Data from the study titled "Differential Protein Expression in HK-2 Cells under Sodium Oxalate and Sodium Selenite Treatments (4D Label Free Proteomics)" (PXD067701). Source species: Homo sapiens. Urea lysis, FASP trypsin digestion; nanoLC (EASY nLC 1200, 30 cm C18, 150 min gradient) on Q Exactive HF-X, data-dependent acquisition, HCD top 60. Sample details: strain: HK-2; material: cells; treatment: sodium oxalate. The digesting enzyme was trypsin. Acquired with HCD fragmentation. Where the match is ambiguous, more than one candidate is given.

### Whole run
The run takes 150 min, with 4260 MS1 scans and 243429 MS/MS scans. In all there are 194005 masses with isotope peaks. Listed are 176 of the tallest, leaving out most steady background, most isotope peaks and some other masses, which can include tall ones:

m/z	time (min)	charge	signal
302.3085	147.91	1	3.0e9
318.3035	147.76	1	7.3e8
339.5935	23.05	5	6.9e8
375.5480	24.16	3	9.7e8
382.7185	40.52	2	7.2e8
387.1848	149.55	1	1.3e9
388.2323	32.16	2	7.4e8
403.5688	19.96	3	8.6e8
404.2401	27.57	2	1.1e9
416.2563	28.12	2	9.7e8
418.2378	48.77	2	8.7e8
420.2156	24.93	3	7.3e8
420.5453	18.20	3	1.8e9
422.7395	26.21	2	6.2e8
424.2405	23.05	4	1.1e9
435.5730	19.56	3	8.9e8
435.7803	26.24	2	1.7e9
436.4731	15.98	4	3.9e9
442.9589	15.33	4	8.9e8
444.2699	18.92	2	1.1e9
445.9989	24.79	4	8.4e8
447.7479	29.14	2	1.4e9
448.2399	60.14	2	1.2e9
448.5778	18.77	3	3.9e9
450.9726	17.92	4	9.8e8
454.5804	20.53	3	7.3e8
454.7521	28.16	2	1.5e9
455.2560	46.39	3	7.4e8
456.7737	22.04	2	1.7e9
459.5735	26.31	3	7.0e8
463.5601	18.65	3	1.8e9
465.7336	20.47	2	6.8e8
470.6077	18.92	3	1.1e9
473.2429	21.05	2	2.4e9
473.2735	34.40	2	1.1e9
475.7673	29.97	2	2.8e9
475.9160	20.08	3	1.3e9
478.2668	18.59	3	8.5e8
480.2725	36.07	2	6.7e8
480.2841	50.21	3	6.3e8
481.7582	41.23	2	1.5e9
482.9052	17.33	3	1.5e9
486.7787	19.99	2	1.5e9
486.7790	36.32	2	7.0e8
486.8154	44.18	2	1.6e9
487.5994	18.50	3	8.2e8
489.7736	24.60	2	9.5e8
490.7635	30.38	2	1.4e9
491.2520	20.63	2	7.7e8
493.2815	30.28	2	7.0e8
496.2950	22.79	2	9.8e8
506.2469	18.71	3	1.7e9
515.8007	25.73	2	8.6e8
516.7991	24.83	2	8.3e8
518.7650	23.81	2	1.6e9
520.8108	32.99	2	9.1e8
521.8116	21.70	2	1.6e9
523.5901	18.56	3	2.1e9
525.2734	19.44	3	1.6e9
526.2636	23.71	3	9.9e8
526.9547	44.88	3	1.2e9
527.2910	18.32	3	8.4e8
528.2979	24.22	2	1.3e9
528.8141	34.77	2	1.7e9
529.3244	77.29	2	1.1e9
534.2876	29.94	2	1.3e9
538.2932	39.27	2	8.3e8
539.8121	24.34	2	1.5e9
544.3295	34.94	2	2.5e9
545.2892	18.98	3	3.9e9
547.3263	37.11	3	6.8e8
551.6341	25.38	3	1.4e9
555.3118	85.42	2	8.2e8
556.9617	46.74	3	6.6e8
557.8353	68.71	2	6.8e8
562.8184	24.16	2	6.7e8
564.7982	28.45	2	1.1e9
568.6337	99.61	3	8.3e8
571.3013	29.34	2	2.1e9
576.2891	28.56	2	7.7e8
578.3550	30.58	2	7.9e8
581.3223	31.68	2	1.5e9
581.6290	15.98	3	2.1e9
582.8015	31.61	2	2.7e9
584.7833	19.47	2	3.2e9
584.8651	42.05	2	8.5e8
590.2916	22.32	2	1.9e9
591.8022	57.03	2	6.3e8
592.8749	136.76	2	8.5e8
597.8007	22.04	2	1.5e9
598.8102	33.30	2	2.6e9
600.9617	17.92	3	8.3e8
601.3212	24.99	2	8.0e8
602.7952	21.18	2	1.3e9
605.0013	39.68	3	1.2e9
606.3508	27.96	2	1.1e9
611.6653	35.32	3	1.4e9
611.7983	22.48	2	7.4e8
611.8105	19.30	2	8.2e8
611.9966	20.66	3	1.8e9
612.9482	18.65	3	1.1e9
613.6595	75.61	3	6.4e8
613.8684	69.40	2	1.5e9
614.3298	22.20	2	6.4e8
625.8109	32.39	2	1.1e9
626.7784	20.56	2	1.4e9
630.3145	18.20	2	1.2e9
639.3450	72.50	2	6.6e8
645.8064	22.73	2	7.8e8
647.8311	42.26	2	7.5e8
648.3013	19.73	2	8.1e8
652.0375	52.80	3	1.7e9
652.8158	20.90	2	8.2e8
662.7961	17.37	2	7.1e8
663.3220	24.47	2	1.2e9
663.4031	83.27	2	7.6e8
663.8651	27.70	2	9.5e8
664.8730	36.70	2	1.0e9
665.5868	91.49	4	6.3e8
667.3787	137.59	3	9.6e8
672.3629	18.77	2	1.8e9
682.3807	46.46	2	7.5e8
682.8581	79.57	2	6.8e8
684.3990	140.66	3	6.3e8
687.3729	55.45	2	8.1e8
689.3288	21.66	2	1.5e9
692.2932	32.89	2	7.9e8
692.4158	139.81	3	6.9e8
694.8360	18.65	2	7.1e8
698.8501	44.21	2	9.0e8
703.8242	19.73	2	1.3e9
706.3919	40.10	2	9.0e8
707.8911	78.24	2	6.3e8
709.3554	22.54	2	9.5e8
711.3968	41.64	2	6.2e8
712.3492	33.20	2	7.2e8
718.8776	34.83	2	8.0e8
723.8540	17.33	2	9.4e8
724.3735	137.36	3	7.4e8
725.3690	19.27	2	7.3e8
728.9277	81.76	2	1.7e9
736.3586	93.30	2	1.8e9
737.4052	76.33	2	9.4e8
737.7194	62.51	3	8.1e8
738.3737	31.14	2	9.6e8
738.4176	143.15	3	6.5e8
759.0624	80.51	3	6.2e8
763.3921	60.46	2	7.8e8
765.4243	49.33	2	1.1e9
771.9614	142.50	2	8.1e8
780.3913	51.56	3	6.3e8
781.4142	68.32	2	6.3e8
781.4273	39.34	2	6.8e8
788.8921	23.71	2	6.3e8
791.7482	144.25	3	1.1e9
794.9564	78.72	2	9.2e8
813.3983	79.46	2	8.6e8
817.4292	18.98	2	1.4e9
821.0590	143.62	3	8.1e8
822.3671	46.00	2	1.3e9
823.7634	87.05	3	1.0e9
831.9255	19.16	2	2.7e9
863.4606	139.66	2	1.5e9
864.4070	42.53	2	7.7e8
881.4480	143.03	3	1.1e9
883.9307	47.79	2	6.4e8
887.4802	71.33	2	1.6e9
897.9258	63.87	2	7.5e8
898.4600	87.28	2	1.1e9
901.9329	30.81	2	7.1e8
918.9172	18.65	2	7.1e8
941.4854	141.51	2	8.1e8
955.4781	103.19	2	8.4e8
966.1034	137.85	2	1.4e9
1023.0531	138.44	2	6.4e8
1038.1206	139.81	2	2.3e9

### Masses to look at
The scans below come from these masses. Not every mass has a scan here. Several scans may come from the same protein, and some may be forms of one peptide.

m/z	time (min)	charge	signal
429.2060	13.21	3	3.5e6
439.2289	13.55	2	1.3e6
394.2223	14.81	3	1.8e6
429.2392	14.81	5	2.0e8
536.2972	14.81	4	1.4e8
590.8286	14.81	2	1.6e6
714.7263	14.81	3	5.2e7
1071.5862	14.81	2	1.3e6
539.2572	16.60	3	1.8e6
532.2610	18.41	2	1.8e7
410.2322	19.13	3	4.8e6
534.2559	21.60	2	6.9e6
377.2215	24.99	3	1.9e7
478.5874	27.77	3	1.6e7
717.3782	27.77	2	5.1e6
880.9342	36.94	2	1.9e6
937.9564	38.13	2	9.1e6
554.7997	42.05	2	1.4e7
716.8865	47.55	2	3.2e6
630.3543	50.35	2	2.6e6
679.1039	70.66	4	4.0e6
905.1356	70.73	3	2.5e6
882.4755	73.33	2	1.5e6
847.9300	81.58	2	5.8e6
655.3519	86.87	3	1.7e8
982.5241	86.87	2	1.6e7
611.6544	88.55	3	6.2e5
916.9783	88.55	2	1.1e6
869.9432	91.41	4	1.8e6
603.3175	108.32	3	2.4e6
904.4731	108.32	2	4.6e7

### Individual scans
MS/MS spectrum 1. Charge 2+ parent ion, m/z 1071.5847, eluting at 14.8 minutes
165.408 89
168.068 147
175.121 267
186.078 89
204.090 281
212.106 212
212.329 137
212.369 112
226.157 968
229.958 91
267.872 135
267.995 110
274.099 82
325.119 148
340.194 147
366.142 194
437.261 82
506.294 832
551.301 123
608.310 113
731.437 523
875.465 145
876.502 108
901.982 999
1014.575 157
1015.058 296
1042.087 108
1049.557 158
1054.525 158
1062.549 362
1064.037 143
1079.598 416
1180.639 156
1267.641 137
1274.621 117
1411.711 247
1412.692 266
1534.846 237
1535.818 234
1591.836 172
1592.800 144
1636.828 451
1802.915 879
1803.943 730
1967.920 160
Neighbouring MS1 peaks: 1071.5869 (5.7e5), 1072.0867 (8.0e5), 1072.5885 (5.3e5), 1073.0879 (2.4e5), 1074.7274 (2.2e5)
Suggested sequence: GGPKPGGGPGLSTPGGHPKPPHR 90%
Protein: Splicing factor, proline- and glutamine-rich (SFPQ, P23246)
Fragment ions: 175.12 (y1) | 212.11 (b3) | 226.16 (internal-PK) | 340.19 (b4) | 551.30 (b7) | 608.31 (b8) | 731.44 (y6) | 875.47 (b11) | 901.98 (y19²⁺) | 1062.55 (p-H2O²⁺) | 1079.60 (y10) | 1180.64 (y11) | 1267.64 (y12) | 1411.71 (b17) | 1534.85 (y15) | 1591.84 (y16) | 1636.83 (b19) | 1802.92 (y19)

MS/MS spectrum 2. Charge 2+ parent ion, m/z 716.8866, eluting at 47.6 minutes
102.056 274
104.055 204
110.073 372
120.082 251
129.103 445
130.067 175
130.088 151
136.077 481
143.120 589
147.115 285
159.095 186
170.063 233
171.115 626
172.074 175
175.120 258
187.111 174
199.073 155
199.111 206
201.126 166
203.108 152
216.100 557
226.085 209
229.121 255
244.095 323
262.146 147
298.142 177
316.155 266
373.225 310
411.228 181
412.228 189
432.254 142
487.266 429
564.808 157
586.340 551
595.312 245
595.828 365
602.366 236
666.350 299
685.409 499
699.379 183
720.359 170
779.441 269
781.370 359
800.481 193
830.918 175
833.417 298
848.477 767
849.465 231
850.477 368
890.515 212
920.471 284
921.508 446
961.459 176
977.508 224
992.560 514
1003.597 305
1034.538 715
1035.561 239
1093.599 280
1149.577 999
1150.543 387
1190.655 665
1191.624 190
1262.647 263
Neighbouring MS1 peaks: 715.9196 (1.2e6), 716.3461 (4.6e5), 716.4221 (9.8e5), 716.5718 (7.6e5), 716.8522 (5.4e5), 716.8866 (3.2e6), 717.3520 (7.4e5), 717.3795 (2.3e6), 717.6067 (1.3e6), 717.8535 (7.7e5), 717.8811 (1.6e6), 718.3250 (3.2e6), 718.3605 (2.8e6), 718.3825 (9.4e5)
Suggested sequence: GIIDGEYVVNPTR 99%
Protein: Polyribonucleotide nucleotidyltransferase 1, mitochondrial (PNPT1, Q8TCS8)
Fragment ions: 102.06 (E immonium) | 136.08 (Y immonium) | 143.12 (a2) | 171.12 (b2) | 175.12 (y1) | 373.23 (y3) | 487.27 (y4) | 586.34 (y5) | 685.41 (y6) | 848.48 (y7) | 977.51 (y8) | 1034.54 (y9) | 1149.58 (y10) | 1262.65 (y11)

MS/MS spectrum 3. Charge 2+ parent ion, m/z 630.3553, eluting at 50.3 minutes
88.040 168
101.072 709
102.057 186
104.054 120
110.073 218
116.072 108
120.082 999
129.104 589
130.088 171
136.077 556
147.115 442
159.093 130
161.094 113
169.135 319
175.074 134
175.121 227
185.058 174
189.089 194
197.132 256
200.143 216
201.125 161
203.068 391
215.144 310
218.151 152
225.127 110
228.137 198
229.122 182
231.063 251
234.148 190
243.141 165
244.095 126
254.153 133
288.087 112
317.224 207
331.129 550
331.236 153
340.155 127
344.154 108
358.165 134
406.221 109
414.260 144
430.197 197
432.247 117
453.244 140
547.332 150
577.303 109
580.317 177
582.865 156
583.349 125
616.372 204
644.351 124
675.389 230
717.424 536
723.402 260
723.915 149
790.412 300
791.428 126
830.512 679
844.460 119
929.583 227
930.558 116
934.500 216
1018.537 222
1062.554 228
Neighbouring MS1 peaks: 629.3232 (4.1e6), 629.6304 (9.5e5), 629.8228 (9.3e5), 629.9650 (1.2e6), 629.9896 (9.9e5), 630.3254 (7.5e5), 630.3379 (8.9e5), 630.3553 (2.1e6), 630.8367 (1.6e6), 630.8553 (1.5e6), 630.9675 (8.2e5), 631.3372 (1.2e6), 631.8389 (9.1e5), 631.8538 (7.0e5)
Suggested sequence: SDQVITAIN[+0.9840]GIK 99%
Protein: Polyribonucleotide nucleotidyltransferase 1, mitochondrial (PNPT1, Q8TCS8)
Fragment ions: 88.04 (D immonium) | 101.07 (Q immonium) | 129.10 (y1-H2O) | 130.09 (y1-NH3) | 147.12 (y1) | 175.07 (a2) | 185.06 (b2-H2O) | 203.07 (b2) | 317.22 (y3) | 331.13 (b3) | 430.20 (b4) | 432.25 (y4) | 616.37 (y6) | 717.42 (y7) | 830.51 (y8) | 929.58 (y9)

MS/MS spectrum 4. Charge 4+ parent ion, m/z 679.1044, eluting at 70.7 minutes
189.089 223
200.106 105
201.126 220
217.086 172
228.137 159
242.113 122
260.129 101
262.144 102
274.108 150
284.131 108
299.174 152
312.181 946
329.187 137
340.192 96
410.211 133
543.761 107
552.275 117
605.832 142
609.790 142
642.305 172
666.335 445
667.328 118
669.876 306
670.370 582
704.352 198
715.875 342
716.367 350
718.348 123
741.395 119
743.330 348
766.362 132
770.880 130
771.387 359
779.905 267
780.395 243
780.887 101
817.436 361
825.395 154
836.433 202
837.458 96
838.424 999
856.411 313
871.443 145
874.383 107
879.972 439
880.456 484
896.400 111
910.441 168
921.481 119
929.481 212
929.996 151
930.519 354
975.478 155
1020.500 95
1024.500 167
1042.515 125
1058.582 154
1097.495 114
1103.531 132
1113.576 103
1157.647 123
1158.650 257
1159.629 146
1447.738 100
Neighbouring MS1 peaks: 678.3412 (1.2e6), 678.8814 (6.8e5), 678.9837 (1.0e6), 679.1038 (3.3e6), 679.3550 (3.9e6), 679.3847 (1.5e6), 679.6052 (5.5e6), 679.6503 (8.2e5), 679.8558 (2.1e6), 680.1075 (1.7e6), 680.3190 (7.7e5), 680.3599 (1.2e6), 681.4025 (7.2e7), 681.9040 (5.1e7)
Suggested sequence: TSAAEGPELVSLQVLDQHPVGTGDHR 99%
Protein: MHC class I polypeptide-related sequence B (MICB, Q29980)
Fragment ions: 189.09 (b2) | 201.13 (internal-SL) | 228.14 (internal-QV) | 242.11 (b3-H2O) | 260.13 (b3) | 274.11 (internal-TGD) | 284.13 (y5-H2O²⁺) | 312.18 (y2) | 329.19 (internal-SLQ) | 340.19 (internal-PEL) | 543.76 (y10-NH3²⁺) | 552.28 (y10²⁺) | 609.79 (y11²⁺) | 642.31 (y6) | 666.34 (y12²⁺) | 715.88 (y13²⁺) | 743.33 (b8) | 770.88 (y14-H2O²⁺) | 771.39 (y14-NH3²⁺) | 779.91 (y14²⁺) | 836.43 (y15²⁺) | 838.42 (y8) | 856.41 (b9) | 871.44 (y25³⁺) | 879.97 (y16²⁺) | 929.48 (y17²⁺) | 975.48 (y9) | 1024.50 (b11-H2O) | 1042.52 (b11) | 1103.53 (y10)

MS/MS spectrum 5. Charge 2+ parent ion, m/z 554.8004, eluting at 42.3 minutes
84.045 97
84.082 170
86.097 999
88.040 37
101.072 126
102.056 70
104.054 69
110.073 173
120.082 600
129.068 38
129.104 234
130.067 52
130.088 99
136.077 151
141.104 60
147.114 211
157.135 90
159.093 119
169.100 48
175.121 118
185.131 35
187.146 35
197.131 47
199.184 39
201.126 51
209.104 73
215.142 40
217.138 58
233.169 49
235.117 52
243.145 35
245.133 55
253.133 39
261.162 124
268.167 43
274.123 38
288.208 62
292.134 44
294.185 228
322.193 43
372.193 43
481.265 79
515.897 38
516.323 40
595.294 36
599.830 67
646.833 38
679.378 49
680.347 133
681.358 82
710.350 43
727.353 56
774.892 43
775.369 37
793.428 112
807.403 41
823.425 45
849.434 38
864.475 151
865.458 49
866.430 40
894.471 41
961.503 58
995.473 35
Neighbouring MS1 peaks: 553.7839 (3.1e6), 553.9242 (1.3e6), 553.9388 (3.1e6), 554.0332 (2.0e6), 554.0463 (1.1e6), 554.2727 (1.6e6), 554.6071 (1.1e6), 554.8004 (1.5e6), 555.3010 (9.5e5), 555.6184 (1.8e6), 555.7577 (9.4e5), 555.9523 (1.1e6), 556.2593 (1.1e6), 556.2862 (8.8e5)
Suggested sequence: FPANYVELR 90%
Protein: Src substrate cortactin (CTTN, Q14247)
Fragment ions: 84.05 (E-H2O immonium) | 86.10 (L/I immonium) | 102.06 (E immonium) | 120.08 (F immonium) | 136.08 (Y immonium) | 175.12 (y1) | 217.14 (a2) | 245.13 (b2) | 288.21 (y2) | 481.27 (y8²⁺) | 516.32 (y4) | 679.38 (y5) | 793.43 (y6) | 864.48 (y7) | 961.50 (y8)

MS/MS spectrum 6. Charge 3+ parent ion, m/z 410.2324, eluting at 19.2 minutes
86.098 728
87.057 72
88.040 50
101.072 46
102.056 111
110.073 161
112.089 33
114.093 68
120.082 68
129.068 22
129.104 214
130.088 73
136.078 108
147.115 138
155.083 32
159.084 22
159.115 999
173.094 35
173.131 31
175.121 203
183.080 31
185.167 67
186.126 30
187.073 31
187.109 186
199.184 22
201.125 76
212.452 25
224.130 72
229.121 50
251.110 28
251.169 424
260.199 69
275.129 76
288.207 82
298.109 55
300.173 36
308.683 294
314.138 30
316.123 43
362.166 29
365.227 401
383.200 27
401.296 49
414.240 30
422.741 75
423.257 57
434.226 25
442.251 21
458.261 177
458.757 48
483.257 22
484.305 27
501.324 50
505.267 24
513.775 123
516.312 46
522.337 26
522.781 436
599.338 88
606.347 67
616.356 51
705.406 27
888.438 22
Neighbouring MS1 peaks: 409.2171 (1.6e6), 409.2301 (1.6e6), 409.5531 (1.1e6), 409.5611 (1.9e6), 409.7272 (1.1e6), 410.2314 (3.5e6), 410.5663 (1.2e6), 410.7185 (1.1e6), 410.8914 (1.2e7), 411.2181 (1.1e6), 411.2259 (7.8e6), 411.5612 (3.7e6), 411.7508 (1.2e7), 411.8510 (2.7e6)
Suggested sequence: no confident match

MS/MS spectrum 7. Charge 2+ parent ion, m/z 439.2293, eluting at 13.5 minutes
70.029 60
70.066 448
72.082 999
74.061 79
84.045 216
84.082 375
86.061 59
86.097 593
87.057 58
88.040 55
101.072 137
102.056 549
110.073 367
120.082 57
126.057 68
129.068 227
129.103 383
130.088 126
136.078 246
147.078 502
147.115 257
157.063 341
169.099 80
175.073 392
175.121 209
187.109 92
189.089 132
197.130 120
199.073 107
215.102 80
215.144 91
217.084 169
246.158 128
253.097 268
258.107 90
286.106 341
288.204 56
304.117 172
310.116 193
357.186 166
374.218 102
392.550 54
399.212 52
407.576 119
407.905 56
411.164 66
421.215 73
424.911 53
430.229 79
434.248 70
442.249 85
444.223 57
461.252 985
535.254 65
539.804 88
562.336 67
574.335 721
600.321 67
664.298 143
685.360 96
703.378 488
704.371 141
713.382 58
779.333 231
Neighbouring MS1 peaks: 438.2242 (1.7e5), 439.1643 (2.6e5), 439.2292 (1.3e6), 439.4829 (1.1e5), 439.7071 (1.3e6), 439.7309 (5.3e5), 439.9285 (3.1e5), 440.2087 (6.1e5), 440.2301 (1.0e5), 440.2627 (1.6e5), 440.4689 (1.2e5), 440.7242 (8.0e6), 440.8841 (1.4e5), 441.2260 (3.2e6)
Suggested sequence: SSELSQAR 99%
Protein: Ezrin (EZR, P15311)
Fragment ions: 84.05 (E-H2O immonium) | 86.10 (L/I immonium) | 101.07 (Q immonium) | 102.06 (E immonium) | 147.08 (a2) | 157.06 (b2-H2O) | 175.07 (b2) | 175.12 (y1) | 189.09 (internal-SE-CO) | 199.07 (internal-SE-H2O) | 217.08 (internal-SE) | 246.16 (y2) | 286.11 (b3-H2O) | 304.12 (b3) | 374.22 (y3) | 444.22 (y4-NH3) | 461.25 (y4) | 574.34 (y5) | 703.38 (y6)

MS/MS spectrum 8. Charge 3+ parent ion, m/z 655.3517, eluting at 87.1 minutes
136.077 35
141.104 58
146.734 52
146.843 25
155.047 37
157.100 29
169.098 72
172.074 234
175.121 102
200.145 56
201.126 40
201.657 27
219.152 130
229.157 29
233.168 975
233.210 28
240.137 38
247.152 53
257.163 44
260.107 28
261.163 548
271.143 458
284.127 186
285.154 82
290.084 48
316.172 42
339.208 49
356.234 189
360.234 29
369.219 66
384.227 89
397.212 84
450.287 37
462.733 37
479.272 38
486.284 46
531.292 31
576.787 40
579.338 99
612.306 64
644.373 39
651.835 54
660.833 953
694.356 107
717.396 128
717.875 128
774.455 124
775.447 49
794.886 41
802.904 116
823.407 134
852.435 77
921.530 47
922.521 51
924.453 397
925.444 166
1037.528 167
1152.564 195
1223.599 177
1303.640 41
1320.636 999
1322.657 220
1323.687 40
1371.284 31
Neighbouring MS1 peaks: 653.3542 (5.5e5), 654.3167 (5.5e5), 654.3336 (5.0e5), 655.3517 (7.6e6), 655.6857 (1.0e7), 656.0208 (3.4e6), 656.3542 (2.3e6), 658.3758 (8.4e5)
Suggested sequence: LFVGNLPADITEDEFKR 99%
Protein: Splicing factor, proline- and glutamine-rich (SFPQ, P23246)
Fragment ions: 141.10 (internal-PA-CO) | 157.10 (internal-VG) | 169.10 (internal-PA) | 172.07 (internal-GN) | 175.12 (y1) | 233.17 (a2) | 261.16 (b2) | 271.14 (internal-VGN) | 284.13 (internal-PAD) | 360.23 (b3) | 384.23 (internal-VGNL) | 397.21 (internal-LPAD) | 450.29 (y3) | 462.73 (y7²⁺) | 531.29 (b5) | 576.79 (y9²⁺) | 579.34 (y4) | 612.31 (y10²⁺) | 644.37 (b6) | 651.84 (y11-H2O²⁺) | 660.83 (y11²⁺) | 694.36 (y5) | 802.90 (y14²⁺) | 823.41 (y6) | 852.44 (y15²⁺) | 924.45 (y7) | 1037.53 (y8) | 1152.56 (y9) | 1223.60 (y10) | 1303.64 (y11-NH3) | 1320.64 (y11)

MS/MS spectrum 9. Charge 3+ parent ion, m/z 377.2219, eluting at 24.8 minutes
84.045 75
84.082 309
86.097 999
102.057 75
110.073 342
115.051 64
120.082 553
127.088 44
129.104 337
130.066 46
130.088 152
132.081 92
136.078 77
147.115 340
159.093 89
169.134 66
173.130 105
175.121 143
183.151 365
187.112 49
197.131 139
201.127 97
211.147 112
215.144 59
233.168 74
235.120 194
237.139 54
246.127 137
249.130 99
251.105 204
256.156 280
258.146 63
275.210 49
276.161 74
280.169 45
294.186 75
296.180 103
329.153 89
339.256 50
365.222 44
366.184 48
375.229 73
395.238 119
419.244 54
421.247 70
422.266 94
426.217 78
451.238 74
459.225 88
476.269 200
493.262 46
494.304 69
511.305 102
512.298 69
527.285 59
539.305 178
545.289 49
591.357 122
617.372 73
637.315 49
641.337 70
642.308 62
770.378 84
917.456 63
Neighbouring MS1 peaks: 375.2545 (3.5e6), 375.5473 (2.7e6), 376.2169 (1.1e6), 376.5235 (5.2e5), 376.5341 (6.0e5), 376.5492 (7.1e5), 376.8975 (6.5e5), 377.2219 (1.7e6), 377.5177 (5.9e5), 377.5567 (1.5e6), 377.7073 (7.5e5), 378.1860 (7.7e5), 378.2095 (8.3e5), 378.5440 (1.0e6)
Suggested sequence: GDRPIPVTFK 95%
Protein: TraB domain-containing protein (TRABD, Q9H4I3)
Fragment ions: 84.08 (K-NH3 immonium) | 86.10 (L/I immonium) | 120.08 (F immonium) | 129.10 (y1-H2O) | 130.09 (y1-NH3) | 147.12 (y1) | 294.19 (y2) | 296.18 (y5²⁺) | 395.24 (y3) | 426.22 (b4) | 494.30 (y4) | 511.31 (a5) | 539.31 (b5) | 591.36 (y5)

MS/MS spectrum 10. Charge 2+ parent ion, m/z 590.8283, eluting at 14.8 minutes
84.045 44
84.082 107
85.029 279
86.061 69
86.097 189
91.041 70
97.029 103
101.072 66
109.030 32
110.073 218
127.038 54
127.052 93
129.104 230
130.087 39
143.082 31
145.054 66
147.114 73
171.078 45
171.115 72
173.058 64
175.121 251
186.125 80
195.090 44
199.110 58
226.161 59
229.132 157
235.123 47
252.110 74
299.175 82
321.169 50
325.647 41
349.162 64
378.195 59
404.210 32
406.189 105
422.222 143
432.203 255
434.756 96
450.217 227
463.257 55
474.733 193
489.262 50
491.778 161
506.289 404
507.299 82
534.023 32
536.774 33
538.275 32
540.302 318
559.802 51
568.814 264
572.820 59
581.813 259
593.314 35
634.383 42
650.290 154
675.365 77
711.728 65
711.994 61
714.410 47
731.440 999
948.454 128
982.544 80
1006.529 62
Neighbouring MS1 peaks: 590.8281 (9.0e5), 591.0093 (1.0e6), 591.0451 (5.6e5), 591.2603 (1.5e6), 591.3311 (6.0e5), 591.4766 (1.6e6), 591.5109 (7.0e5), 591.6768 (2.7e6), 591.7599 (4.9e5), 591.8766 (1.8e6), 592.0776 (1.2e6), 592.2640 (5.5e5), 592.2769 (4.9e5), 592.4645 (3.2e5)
Suggested sequence: TPGGHPKPPHR 99%
Protein: Splicing factor, proline- and glutamine-rich (SFPQ, P23246)
Fragment ions: 84.08 (K-NH3 immonium) | 110.07 (H immonium) | 171.12 (a2) | 175.12 (y1) | 195.09 (internal-GH) | 199.11 (b2) | 235.12 (internal-HP) | 252.11 (internal-GGH) | 378.20 (b8-NH3²⁺) | 422.22 (a5) | 432.20 (b5-H2O) | 434.76 (y7²⁺) | 450.22 (b5) | 489.26 (y4-NH3) | 491.78 (y9²⁺) | 506.29 (y4) | 540.30 (y10²⁺) | 634.38 (y5) | 675.37 (b7) | 714.41 (y6-NH3) | 731.44 (y6) | 982.54 (y9) | 1006.53 (b10)

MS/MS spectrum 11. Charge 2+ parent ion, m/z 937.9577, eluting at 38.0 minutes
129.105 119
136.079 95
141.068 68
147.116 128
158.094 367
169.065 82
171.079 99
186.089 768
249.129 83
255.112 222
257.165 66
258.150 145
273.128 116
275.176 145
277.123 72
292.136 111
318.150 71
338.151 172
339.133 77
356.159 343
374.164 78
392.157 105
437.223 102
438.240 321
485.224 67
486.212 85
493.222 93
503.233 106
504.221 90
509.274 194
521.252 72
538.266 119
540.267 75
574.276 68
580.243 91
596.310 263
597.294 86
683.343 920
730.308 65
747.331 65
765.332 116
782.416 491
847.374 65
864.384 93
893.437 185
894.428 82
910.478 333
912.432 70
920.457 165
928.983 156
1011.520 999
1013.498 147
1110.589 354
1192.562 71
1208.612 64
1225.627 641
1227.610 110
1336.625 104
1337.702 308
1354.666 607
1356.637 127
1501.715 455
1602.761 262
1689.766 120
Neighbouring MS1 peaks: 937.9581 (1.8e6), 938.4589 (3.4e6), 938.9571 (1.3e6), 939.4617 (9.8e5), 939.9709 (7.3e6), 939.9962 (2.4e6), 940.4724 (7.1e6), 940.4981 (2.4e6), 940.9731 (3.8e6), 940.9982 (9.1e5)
Suggested sequence: NASTFEDVTQVSSAYQK 99%
Protein: Src substrate cortactin (CTTN, Q14247)
Fragment ions: 129.11 (y1-H2O) | 136.08 (Y immonium) | 147.12 (y1) | 158.09 (a2) | 169.07 (b2-NH3) | 186.09 (b2) | 255.11 (b3-H2O) | 257.17 (y2-H2O) | 258.15 (y2-NH3) | 273.13 (b3) | 275.18 (y2) | 277.12 (internal-FE) | 356.16 (b4-H2O) | 374.16 (b4) | 438.24 (y3) | 503.23 (b5-H2O) | 504.22 (b5-NH3) | 509.27 (y4) | 596.31 (y5) | 683.34 (y6) | 782.42 (y7) | 864.38 (b8) | 893.44 (y8-NH3) | 910.48 (y8) | 1011.52 (y9) | 1110.59 (y10) | 1192.56 (b11) | 1208.61 (y11-NH3) | 1225.63 (y11) | 1354.67 (y12) | 1501.72 (y13) | 1602.76 (y14)

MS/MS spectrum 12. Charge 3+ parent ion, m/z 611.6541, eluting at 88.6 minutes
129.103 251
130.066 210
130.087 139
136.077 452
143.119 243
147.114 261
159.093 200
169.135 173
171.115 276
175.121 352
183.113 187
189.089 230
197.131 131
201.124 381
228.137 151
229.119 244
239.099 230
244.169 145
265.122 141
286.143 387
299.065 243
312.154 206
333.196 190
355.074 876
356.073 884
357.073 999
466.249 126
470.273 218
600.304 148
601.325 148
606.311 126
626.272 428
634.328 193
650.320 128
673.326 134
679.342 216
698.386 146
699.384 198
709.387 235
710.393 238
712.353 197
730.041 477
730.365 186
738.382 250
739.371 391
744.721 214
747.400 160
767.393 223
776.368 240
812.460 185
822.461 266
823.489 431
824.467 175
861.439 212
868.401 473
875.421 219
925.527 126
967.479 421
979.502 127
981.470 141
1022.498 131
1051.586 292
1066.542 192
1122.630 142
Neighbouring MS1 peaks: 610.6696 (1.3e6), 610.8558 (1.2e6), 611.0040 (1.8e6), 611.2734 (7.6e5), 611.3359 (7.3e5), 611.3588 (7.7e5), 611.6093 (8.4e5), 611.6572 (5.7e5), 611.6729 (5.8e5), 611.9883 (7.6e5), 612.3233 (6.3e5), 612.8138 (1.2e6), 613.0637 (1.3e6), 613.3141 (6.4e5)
Suggested sequence: EVQPDVVVVELC[+57.0215]QYR 99%
Protein: TraB domain-containing protein (TRABD, Q9H4I3)
Fragment ions: 136.08 (Y immonium) | 175.12 (y1) | 201.12 (a2) | 229.12 (b2) | 312.15 (internal-PDV) | 466.25 (y3) | 626.27 (y4) | 650.32 (b6-H2O) | 730.37 (y12-NH3²⁺) | 739.37 (y5) | 767.39 (b7) | 868.40 (y6) | 967.48 (y7) | 1066.54 (y8)

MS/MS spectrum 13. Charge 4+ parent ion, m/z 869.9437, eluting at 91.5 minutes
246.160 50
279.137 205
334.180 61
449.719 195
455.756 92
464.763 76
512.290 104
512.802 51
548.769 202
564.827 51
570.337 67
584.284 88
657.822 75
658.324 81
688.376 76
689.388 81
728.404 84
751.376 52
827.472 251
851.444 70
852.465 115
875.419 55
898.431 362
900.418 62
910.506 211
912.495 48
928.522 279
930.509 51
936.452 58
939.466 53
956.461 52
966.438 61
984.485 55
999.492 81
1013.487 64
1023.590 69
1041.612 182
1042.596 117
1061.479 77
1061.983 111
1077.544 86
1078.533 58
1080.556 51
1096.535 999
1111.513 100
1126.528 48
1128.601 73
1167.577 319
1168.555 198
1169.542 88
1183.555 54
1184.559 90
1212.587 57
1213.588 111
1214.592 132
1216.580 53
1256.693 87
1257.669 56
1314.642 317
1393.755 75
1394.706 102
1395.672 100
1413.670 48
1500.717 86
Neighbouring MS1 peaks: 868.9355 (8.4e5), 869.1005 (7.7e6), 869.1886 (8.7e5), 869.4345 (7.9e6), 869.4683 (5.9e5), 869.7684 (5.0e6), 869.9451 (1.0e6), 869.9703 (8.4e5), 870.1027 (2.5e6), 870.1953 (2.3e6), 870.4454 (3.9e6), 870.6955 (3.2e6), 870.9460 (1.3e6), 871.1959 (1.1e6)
Suggested sequence: KLQAETGVTISQVDEETFSVFAPTPSAMHEAR 90%
Protein: Polyribonucleotide nucleotidyltransferase 1, mitochondrial (PNPT1, Q8TCS8)
Fragment ions: 246.16 (y2) | 334.18 (internal-FSV) | 449.72 (y8²⁺) | 455.76 (b9-H2O²⁺) | 464.76 (b9²⁺) | 512.29 (b10-H2O²⁺) | 512.80 (b10-NH3²⁺) | 548.77 (y10²⁺) | 564.83 (b11²⁺) | 570.34 (b5) | 584.28 (y11²⁺) | 657.82 (y12²⁺) | 658.32 (y12²⁺ isotope) | 728.40 (b7) | 827.47 (b8) | 898.43 (y8) | 910.51 (b9-H2O) | 928.52 (b9) | 939.47 (y17²⁺) | 999.49 (y9) | 1023.59 (b10-H2O) | 1041.61 (b10) | 1061.48 (y19²⁺) | 1061.98 (y19²⁺ isotope) | 1078.53 (y10-H2O) | 1096.54 (y10) | 1167.58 (y11) | 1256.69 (b12) | 1314.64 (y12) | 1394.71 (y26-H2O²⁺) | 1395.67 (y13-H2O) | 1500.72 (y14)

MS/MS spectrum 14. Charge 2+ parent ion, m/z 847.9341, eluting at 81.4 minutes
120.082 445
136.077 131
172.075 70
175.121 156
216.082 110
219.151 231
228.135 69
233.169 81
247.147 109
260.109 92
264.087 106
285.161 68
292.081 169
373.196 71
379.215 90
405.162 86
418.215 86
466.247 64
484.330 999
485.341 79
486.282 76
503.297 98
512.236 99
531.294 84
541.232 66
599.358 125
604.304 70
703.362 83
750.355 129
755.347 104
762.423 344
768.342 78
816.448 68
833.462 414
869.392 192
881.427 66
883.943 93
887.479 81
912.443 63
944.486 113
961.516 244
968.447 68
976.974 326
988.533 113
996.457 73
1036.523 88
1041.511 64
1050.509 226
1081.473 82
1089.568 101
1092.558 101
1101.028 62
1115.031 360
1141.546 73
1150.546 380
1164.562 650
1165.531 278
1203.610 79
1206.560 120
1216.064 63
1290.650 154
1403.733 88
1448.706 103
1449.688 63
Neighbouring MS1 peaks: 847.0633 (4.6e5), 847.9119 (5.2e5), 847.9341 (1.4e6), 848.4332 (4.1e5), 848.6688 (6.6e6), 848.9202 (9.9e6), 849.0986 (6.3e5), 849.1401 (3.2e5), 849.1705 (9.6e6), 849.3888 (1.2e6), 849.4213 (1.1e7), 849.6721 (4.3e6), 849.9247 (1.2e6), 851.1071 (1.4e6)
Suggested sequence: FVGNLPADITEDEFK 65%
Protein: Splicing factor, proline- and glutamine-rich (SFPQ, P23246), if the peptide is right
Fragment ions: 120.08 (F immonium) | 219.15 (a2) | 247.15 (b2) | 418.22 (b4) | 531.29 (b5) | 768.34 (y6) | 881.43 (y7) | 996.46 (y8) | 1164.56 (y10) | 1448.71 (y13)

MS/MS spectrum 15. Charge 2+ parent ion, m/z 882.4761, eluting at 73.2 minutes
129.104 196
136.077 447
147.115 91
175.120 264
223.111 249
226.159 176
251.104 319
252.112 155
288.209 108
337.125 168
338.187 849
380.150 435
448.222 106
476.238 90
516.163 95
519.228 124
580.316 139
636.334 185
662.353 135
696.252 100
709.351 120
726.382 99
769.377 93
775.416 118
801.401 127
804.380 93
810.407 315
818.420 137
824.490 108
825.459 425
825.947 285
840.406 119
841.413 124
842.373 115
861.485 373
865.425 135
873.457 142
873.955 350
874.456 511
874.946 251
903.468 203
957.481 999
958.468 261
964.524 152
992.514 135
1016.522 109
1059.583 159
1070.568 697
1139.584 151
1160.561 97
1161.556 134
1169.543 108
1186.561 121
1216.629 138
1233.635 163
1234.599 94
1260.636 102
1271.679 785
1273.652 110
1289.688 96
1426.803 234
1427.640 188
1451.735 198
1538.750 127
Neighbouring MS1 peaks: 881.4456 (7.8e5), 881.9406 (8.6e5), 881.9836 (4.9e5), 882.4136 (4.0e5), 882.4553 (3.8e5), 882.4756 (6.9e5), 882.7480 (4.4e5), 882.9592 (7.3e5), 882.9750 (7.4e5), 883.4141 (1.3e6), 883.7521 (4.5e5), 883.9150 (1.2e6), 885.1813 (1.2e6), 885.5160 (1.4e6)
Suggested sequence: KPSPSQFMPLVVDYR 99%
Protein: Polyribonucleotide nucleotidyltransferase 1, mitochondrial (PNPT1, Q8TCS8)
Fragment ions: 136.08 (Y immonium) | 175.12 (y1) | 226.16 (b2) | 338.19 (y2) | 726.38 (y12²⁺) | 818.42 (y14²⁺) | 861.49 (y7) | 873.46 (p-H2O²⁺) | 873.96 (p-NH3²⁺) | 874.46 (p-NH3²⁺ isotope) | 992.51 (y8) | 1139.58 (y9) | 1451.74 (y12) | 1538.75 (y13)

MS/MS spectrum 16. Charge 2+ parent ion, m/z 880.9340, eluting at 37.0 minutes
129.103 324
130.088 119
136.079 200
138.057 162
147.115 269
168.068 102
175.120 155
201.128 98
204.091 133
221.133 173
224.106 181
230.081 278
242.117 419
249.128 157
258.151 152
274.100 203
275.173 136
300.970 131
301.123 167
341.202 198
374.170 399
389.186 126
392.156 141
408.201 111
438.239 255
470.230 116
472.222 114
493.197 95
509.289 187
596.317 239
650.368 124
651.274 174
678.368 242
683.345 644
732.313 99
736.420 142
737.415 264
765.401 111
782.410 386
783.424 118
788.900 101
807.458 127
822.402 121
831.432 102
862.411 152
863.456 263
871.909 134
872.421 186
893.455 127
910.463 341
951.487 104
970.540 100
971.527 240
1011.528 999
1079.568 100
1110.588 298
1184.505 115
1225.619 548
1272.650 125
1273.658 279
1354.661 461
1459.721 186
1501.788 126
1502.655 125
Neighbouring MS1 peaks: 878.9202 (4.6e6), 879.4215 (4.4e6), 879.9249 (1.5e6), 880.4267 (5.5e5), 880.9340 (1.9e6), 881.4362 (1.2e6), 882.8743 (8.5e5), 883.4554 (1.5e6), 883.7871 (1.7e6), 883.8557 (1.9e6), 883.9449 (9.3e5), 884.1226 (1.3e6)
Compared with scan 11, this peptide measures about 114.05 Da lighter. Shared peaks include that scan's y5, y6, y7, y8, y9, y10, y11 and y12.
Suggested sequence: ASTFEDVTQVSSAYQK 99%
Protein: Src substrate cortactin (CTTN, Q14247)
Fragment ions: 129.10 (y1-H2O) | 130.09 (y1-NH3) | 136.08 (Y immonium) | 147.12 (y1) | 242.12 (b3-H2O) | 249.13 (internal-TF) | 258.15 (y2-NH3) | 275.17 (y2) | 389.19 (b4-H2O) | 438.24 (y3) | 493.20 (internal-TFED) | 596.32 (y5) | 651.27 (b6) | 683.35 (y6) | 782.41 (y7) | 871.91 (p-H2O²⁺) | 872.42 (p-NH3²⁺) | 893.46 (y8-NH3) | 910.46 (y8) | 1011.53 (y9) | 1110.59 (y10) | 1225.62 (y11) | 1354.66 (y12)

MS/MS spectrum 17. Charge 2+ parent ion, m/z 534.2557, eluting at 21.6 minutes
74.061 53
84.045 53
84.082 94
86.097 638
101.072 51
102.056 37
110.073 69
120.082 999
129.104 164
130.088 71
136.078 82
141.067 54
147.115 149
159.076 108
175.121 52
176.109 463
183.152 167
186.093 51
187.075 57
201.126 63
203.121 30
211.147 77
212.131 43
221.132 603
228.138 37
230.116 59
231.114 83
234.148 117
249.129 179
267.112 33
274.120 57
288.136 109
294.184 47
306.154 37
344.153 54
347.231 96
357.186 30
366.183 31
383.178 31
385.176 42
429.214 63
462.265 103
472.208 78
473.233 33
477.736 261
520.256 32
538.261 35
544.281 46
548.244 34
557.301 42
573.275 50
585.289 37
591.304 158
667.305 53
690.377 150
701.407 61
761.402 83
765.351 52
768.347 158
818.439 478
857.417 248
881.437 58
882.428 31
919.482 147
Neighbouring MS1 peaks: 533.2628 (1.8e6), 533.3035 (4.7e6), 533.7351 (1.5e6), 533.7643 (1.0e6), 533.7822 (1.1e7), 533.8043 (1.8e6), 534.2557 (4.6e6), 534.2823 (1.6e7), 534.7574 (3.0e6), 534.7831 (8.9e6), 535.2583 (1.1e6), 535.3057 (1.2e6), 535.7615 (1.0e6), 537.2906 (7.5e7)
Suggested sequence: ADITEDEFK 90%
Protein: Splicing factor, proline- and glutamine-rich (SFPQ, P23246)
Fragment ions: 74.06 (T immonium) | 84.05 (E-H2O immonium) | 84.08 (K-NH3 immonium) | 86.10 (L/I immonium) | 102.06 (E immonium) | 120.08 (F immonium) | 129.10 (y1-H2O) | 130.09 (y1-NH3) | 147.12 (y1) | 159.08 (a2) | 187.08 (b2) | 294.18 (y2) | 520.26 (y4-H2O) | 538.26 (y4) | 667.31 (y5) | 768.35 (y6) | 881.44 (y7)

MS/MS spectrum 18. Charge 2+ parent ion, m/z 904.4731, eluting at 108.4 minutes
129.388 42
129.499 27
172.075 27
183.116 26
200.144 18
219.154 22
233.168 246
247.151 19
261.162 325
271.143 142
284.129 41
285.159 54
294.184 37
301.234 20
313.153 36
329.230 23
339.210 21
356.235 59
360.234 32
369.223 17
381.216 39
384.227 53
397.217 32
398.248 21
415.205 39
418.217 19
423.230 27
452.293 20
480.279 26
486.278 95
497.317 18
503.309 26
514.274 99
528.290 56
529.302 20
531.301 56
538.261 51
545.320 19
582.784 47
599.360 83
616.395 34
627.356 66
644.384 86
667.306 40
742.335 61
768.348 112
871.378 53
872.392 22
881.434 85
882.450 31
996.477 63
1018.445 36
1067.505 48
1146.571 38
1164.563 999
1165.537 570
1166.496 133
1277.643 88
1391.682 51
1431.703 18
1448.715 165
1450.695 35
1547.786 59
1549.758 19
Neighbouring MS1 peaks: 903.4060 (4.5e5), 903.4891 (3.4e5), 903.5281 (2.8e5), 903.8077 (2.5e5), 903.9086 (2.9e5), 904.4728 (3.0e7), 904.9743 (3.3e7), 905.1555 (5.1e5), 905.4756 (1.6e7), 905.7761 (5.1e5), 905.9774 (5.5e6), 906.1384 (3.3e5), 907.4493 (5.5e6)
Compared with scan 8, the neutral mass is about 156.10 Da lighter. The peaks in common include that scan's b2, b3, b5 and b6. Shifted by that mass: that scan's y3 to 294.18 (y2 here), y4 to 423.23 (y3 here), y5 to 538.26 (y4 here), y6 to 667.31 (y5 here), y7 to 768.35 (y6 here).
Suggested sequence: LFVGNLPADITEDEFK 99%
Protein: Splicing factor, proline- and glutamine-rich (SFPQ, P23246)
Fragment ions: 172.08 (internal-GN) | 233.17 (a2) | 261.16 (b2) | 271.14 (internal-VGN) | 284.13 (internal-PAD) | 285.16 (internal-GNL) | 294.18 (y2) | 360.23 (b3) | 384.23 (internal-VGNL) | 397.22 (internal-LPAD) | 418.22 (internal-FVGN) | 423.23 (y3) | 514.27 (b5-NH3) | 531.30 (b5) | 538.26 (y4) | 582.78 (y10²⁺) | 627.36 (b6-NH3) | 644.38 (b6) | 667.31 (y5) | 768.35 (y6) | 881.43 (y7) | 996.48 (y8) | 1067.51 (y9) | 1164.56 (y10) | 1277.64 (y11) | 1391.68 (y12) | 1431.70 (y13-NH3) | 1448.72 (y13) | 1547.79 (y14)

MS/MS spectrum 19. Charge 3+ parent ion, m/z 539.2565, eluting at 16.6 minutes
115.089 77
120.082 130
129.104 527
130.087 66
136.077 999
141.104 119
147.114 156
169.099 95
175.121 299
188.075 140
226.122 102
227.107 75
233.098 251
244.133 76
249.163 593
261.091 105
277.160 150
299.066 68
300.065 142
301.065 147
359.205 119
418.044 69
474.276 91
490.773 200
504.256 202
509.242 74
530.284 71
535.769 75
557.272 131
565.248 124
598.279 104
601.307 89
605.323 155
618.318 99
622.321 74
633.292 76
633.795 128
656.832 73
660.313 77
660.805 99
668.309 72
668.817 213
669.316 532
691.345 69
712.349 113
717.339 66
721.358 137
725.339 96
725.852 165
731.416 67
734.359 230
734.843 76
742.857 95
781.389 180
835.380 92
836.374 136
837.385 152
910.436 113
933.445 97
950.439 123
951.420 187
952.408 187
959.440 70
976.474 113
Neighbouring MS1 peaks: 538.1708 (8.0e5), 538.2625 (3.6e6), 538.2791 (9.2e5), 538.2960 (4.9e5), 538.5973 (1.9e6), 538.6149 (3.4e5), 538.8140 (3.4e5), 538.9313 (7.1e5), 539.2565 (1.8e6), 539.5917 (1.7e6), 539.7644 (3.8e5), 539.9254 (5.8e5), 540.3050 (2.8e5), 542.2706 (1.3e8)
Suggested sequence: MEELHNQEMQK[+43.0058]R 90%
Protein: Splicing factor, proline- and glutamine-rich (SFPQ, P23246)
Fragment ions: 175.12 (y1) | 233.10 (a2) | 261.09 (b2) | 474.28 (y3) | 509.24 (internal-EELH) | 557.27 (y8²⁺) | 605.32 (y4) | 669.32 (y10-H2O²⁺) | 717.34 (y5-NH3) | 734.36 (y5) | 742.86 (y11²⁺) | 959.44 (y7-NH3) | 976.47 (y7)

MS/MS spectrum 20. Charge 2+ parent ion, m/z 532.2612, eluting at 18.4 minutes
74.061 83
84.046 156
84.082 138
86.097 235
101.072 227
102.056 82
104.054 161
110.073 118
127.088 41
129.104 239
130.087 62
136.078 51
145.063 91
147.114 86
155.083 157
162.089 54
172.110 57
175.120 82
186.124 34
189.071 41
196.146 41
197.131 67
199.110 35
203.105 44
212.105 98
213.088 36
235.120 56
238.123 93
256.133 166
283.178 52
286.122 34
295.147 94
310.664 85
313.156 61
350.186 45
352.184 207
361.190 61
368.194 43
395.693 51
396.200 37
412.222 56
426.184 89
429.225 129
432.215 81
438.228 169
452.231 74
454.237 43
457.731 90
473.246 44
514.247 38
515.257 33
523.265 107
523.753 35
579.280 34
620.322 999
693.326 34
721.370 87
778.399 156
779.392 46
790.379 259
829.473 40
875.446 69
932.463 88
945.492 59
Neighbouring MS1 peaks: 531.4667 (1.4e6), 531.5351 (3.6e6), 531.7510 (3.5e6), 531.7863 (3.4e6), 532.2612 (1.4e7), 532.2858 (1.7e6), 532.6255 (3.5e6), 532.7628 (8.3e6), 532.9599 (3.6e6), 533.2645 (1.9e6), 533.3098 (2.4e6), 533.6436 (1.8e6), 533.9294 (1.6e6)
Suggested sequence: MGPGTPAGYGR 99%
Protein: Splicing factor, proline- and glutamine-rich (SFPQ, P23246)
Fragment ions: 74.06 (T immonium) | 104.05 (M immonium) | 127.09 (internal-GP-CO) | 136.08 (Y immonium) | 155.08 (internal-GP) | 175.12 (y1) | 189.07 (b2) | 199.11 (internal-TP) | 212.11 (internal-GPG) | 238.12 (internal-PGT-H2O) | 256.13 (internal-PGT) | 286.12 (b3) | 310.66 (y6²⁺) | 313.16 (internal-GPGT) | 352.18 (y7-H2O²⁺) | 361.19 (y7²⁺) | 426.18 (b5-H2O) | 429.23 (y9-H2O²⁺) | 438.23 (y9²⁺) | 452.23 (y4) | 457.73 (y10-H2O²⁺) | 523.27 (y5) | 523.75 (p-NH3²⁺) | 620.32 (y6) | 721.37 (y7) | 778.40 (y8) | 875.45 (y9) | 932.46 (y10)

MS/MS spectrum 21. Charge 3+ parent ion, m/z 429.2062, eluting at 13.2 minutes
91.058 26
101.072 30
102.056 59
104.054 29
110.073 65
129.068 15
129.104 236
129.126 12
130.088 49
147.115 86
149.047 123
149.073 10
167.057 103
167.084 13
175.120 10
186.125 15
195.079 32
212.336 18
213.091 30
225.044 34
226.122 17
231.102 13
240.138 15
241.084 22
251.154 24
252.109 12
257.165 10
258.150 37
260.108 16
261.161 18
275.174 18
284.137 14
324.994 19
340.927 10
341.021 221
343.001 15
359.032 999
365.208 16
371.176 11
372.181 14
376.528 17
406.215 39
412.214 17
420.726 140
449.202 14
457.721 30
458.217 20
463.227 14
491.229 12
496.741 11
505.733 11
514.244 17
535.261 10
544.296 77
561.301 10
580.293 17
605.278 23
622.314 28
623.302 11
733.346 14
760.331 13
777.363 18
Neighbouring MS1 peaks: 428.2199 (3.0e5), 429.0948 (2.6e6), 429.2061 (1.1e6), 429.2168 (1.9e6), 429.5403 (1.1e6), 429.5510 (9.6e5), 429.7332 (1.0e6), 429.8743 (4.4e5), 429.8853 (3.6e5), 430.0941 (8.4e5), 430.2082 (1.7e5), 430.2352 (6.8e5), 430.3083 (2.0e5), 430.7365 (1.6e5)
Suggested sequence: EELHNQEMQK 99%
Protein: Splicing factor, proline- and glutamine-rich (SFPQ, P23246)
Fragment ions: 101.07 (Q immonium) | 102.06 (a1) | 104.05 (M immonium) | 110.07 (H immonium) | 129.10 (y1-H2O) | 130.09 (y1-NH3) | 147.12 (y1) | 231.10 (a2) | 241.08 (b2-H2O) | 257.17 (y2-H2O) | 258.15 (y2-NH3) | 275.17 (y2) | 372.18 (b3) | 406.22 (y3) | 449.20 (y7-NH3²⁺) | 457.72 (y7²⁺) | 491.23 (b4-H2O) | 535.26 (y4) | 605.28 (b5-H2O) | 760.33 (y6-NH3) | 777.36 (y6)

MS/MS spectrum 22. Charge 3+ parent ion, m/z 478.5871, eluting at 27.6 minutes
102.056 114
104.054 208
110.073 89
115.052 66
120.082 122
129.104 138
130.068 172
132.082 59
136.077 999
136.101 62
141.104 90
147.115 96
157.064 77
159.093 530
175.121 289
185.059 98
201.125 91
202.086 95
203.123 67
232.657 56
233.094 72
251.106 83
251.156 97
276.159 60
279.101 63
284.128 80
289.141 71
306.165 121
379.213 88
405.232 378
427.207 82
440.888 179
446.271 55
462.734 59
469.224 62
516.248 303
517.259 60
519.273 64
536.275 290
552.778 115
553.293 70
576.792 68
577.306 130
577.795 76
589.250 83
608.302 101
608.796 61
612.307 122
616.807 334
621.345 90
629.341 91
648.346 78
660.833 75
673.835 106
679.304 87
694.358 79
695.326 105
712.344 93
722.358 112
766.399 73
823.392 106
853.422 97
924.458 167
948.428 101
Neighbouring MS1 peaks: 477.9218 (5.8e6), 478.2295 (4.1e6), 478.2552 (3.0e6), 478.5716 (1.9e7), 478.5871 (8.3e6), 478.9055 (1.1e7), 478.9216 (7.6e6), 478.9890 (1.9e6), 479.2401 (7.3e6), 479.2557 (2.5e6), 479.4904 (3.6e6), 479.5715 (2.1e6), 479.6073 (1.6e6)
Compared with scan 8, this peptide measures about 530.29 Da lighter. Recurring here: that scan's y1, y5, y7, y7²⁺, y9²⁺, y10²⁺ and y11²⁺.
Suggested sequence: LPADITEDEFKR 90%
Protein: Splicing factor, proline- and glutamine-rich (SFPQ, P23246)
Fragment ions: 102.06 (E immonium) | 120.08 (F immonium) | 175.12 (y1) | 440.89 (y11³⁺) | 462.73 (y7²⁺) | 519.27 (y8²⁺) | 576.79 (y9²⁺) | 612.31 (y10²⁺) | 660.83 (y11²⁺) | 694.36 (y5) | 924.46 (y7)

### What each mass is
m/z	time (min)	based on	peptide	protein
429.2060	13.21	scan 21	EELHNQEMQK	SFPQ
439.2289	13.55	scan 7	SSELSQAR	EZR
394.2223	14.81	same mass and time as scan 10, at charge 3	TPGGHPKPPHR	SFPQ
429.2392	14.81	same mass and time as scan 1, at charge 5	GGPKPGGGPGLSTPGGHPKPPHR	SFPQ
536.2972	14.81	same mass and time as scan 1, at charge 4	GGPKPGGGPGLSTPGGHPKPPHR	SFPQ
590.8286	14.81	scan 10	TPGGHPKPPHR	SFPQ
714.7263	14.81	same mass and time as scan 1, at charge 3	GGPKPGGGPGLSTPGGHPKPPHR	SFPQ
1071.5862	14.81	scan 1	GGPKPGGGPGLSTPGGHPKPPHR	SFPQ
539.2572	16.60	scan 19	MEELHNQEMQK[+43.0058]R	SFPQ
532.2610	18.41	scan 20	MGPGTPAGYGR	SFPQ
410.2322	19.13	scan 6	unknown	-
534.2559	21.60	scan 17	ADITEDEFK	SFPQ
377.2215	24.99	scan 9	GDRPIPVTFK	TRABD
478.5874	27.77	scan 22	LPADITEDEFKR	SFPQ
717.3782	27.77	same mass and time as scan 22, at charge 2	LPADITEDEFKR	SFPQ
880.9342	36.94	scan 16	ASTFEDVTQVSSAYQK	CTTN
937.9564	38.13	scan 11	NASTFEDVTQVSSAYQK	CTTN
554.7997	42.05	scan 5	FPANYVELR	CTTN
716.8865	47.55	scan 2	GIIDGEYVVNPTR	PNPT1
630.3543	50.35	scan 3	SDQVITAIN[+0.9840]GIK	PNPT1
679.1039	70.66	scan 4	TSAAEGPELVSLQVLDQHPVGTGDHR	MICB
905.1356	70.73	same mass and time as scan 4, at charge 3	TSAAEGPELVSLQVLDQHPVGTGDHR	MICB
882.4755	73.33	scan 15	KPSPSQFMPLVVDYR	PNPT1
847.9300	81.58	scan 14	FVGNLPADITEDEFK (uncertain)	SFPQ, if the peptide is right
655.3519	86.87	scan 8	LFVGNLPADITEDEFKR	SFPQ
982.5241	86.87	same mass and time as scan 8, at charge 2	LFVGNLPADITEDEFKR	SFPQ
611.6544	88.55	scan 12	EVQPDVVVVELC[+57.0215]QYR	TRABD
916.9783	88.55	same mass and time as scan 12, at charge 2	EVQPDVVVVELC[+57.0215]QYR	TRABD
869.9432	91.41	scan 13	KLQAETGVTISQVDEETFSVFAPTPSAMHEAR	PNPT1
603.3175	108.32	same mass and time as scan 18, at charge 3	LFVGNLPADITEDEFK	SFPQ
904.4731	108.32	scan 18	LFVGNLPADITEDEFK	SFPQ

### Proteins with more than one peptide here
- Scans 1, 8, 10, 17, 18, 19, 20, 21 and 22: 9 peptides of Splicing factor, proline- and glutamine-rich (SFPQ, P23246). These scans cover residues 214-236, 299-315, 549-560 and 683-693 of its 707 residues. Scan 14 may belong here too.
- Scans 2, 3, 13 and 15: 4 peptides of Polyribonucleotide nucleotidyltransferase 1, mitochondrial (PNPT1, Q8TCS8). These scans cover residues 89-103, 194-206, 408-419 and 630-661 of its 783 residues.
- Scans 5, 11 and 16: 3 peptides of Src substrate cortactin (CTTN, Q14247). These scans cover residues 320-336 and 541-549 of its 550 residues.
- Scans 9 and 12: 2 peptides of TraB domain-containing protein (TRABD, Q9H4I3). These scans cover residues 97-111 and 189-198 of its 376 residues.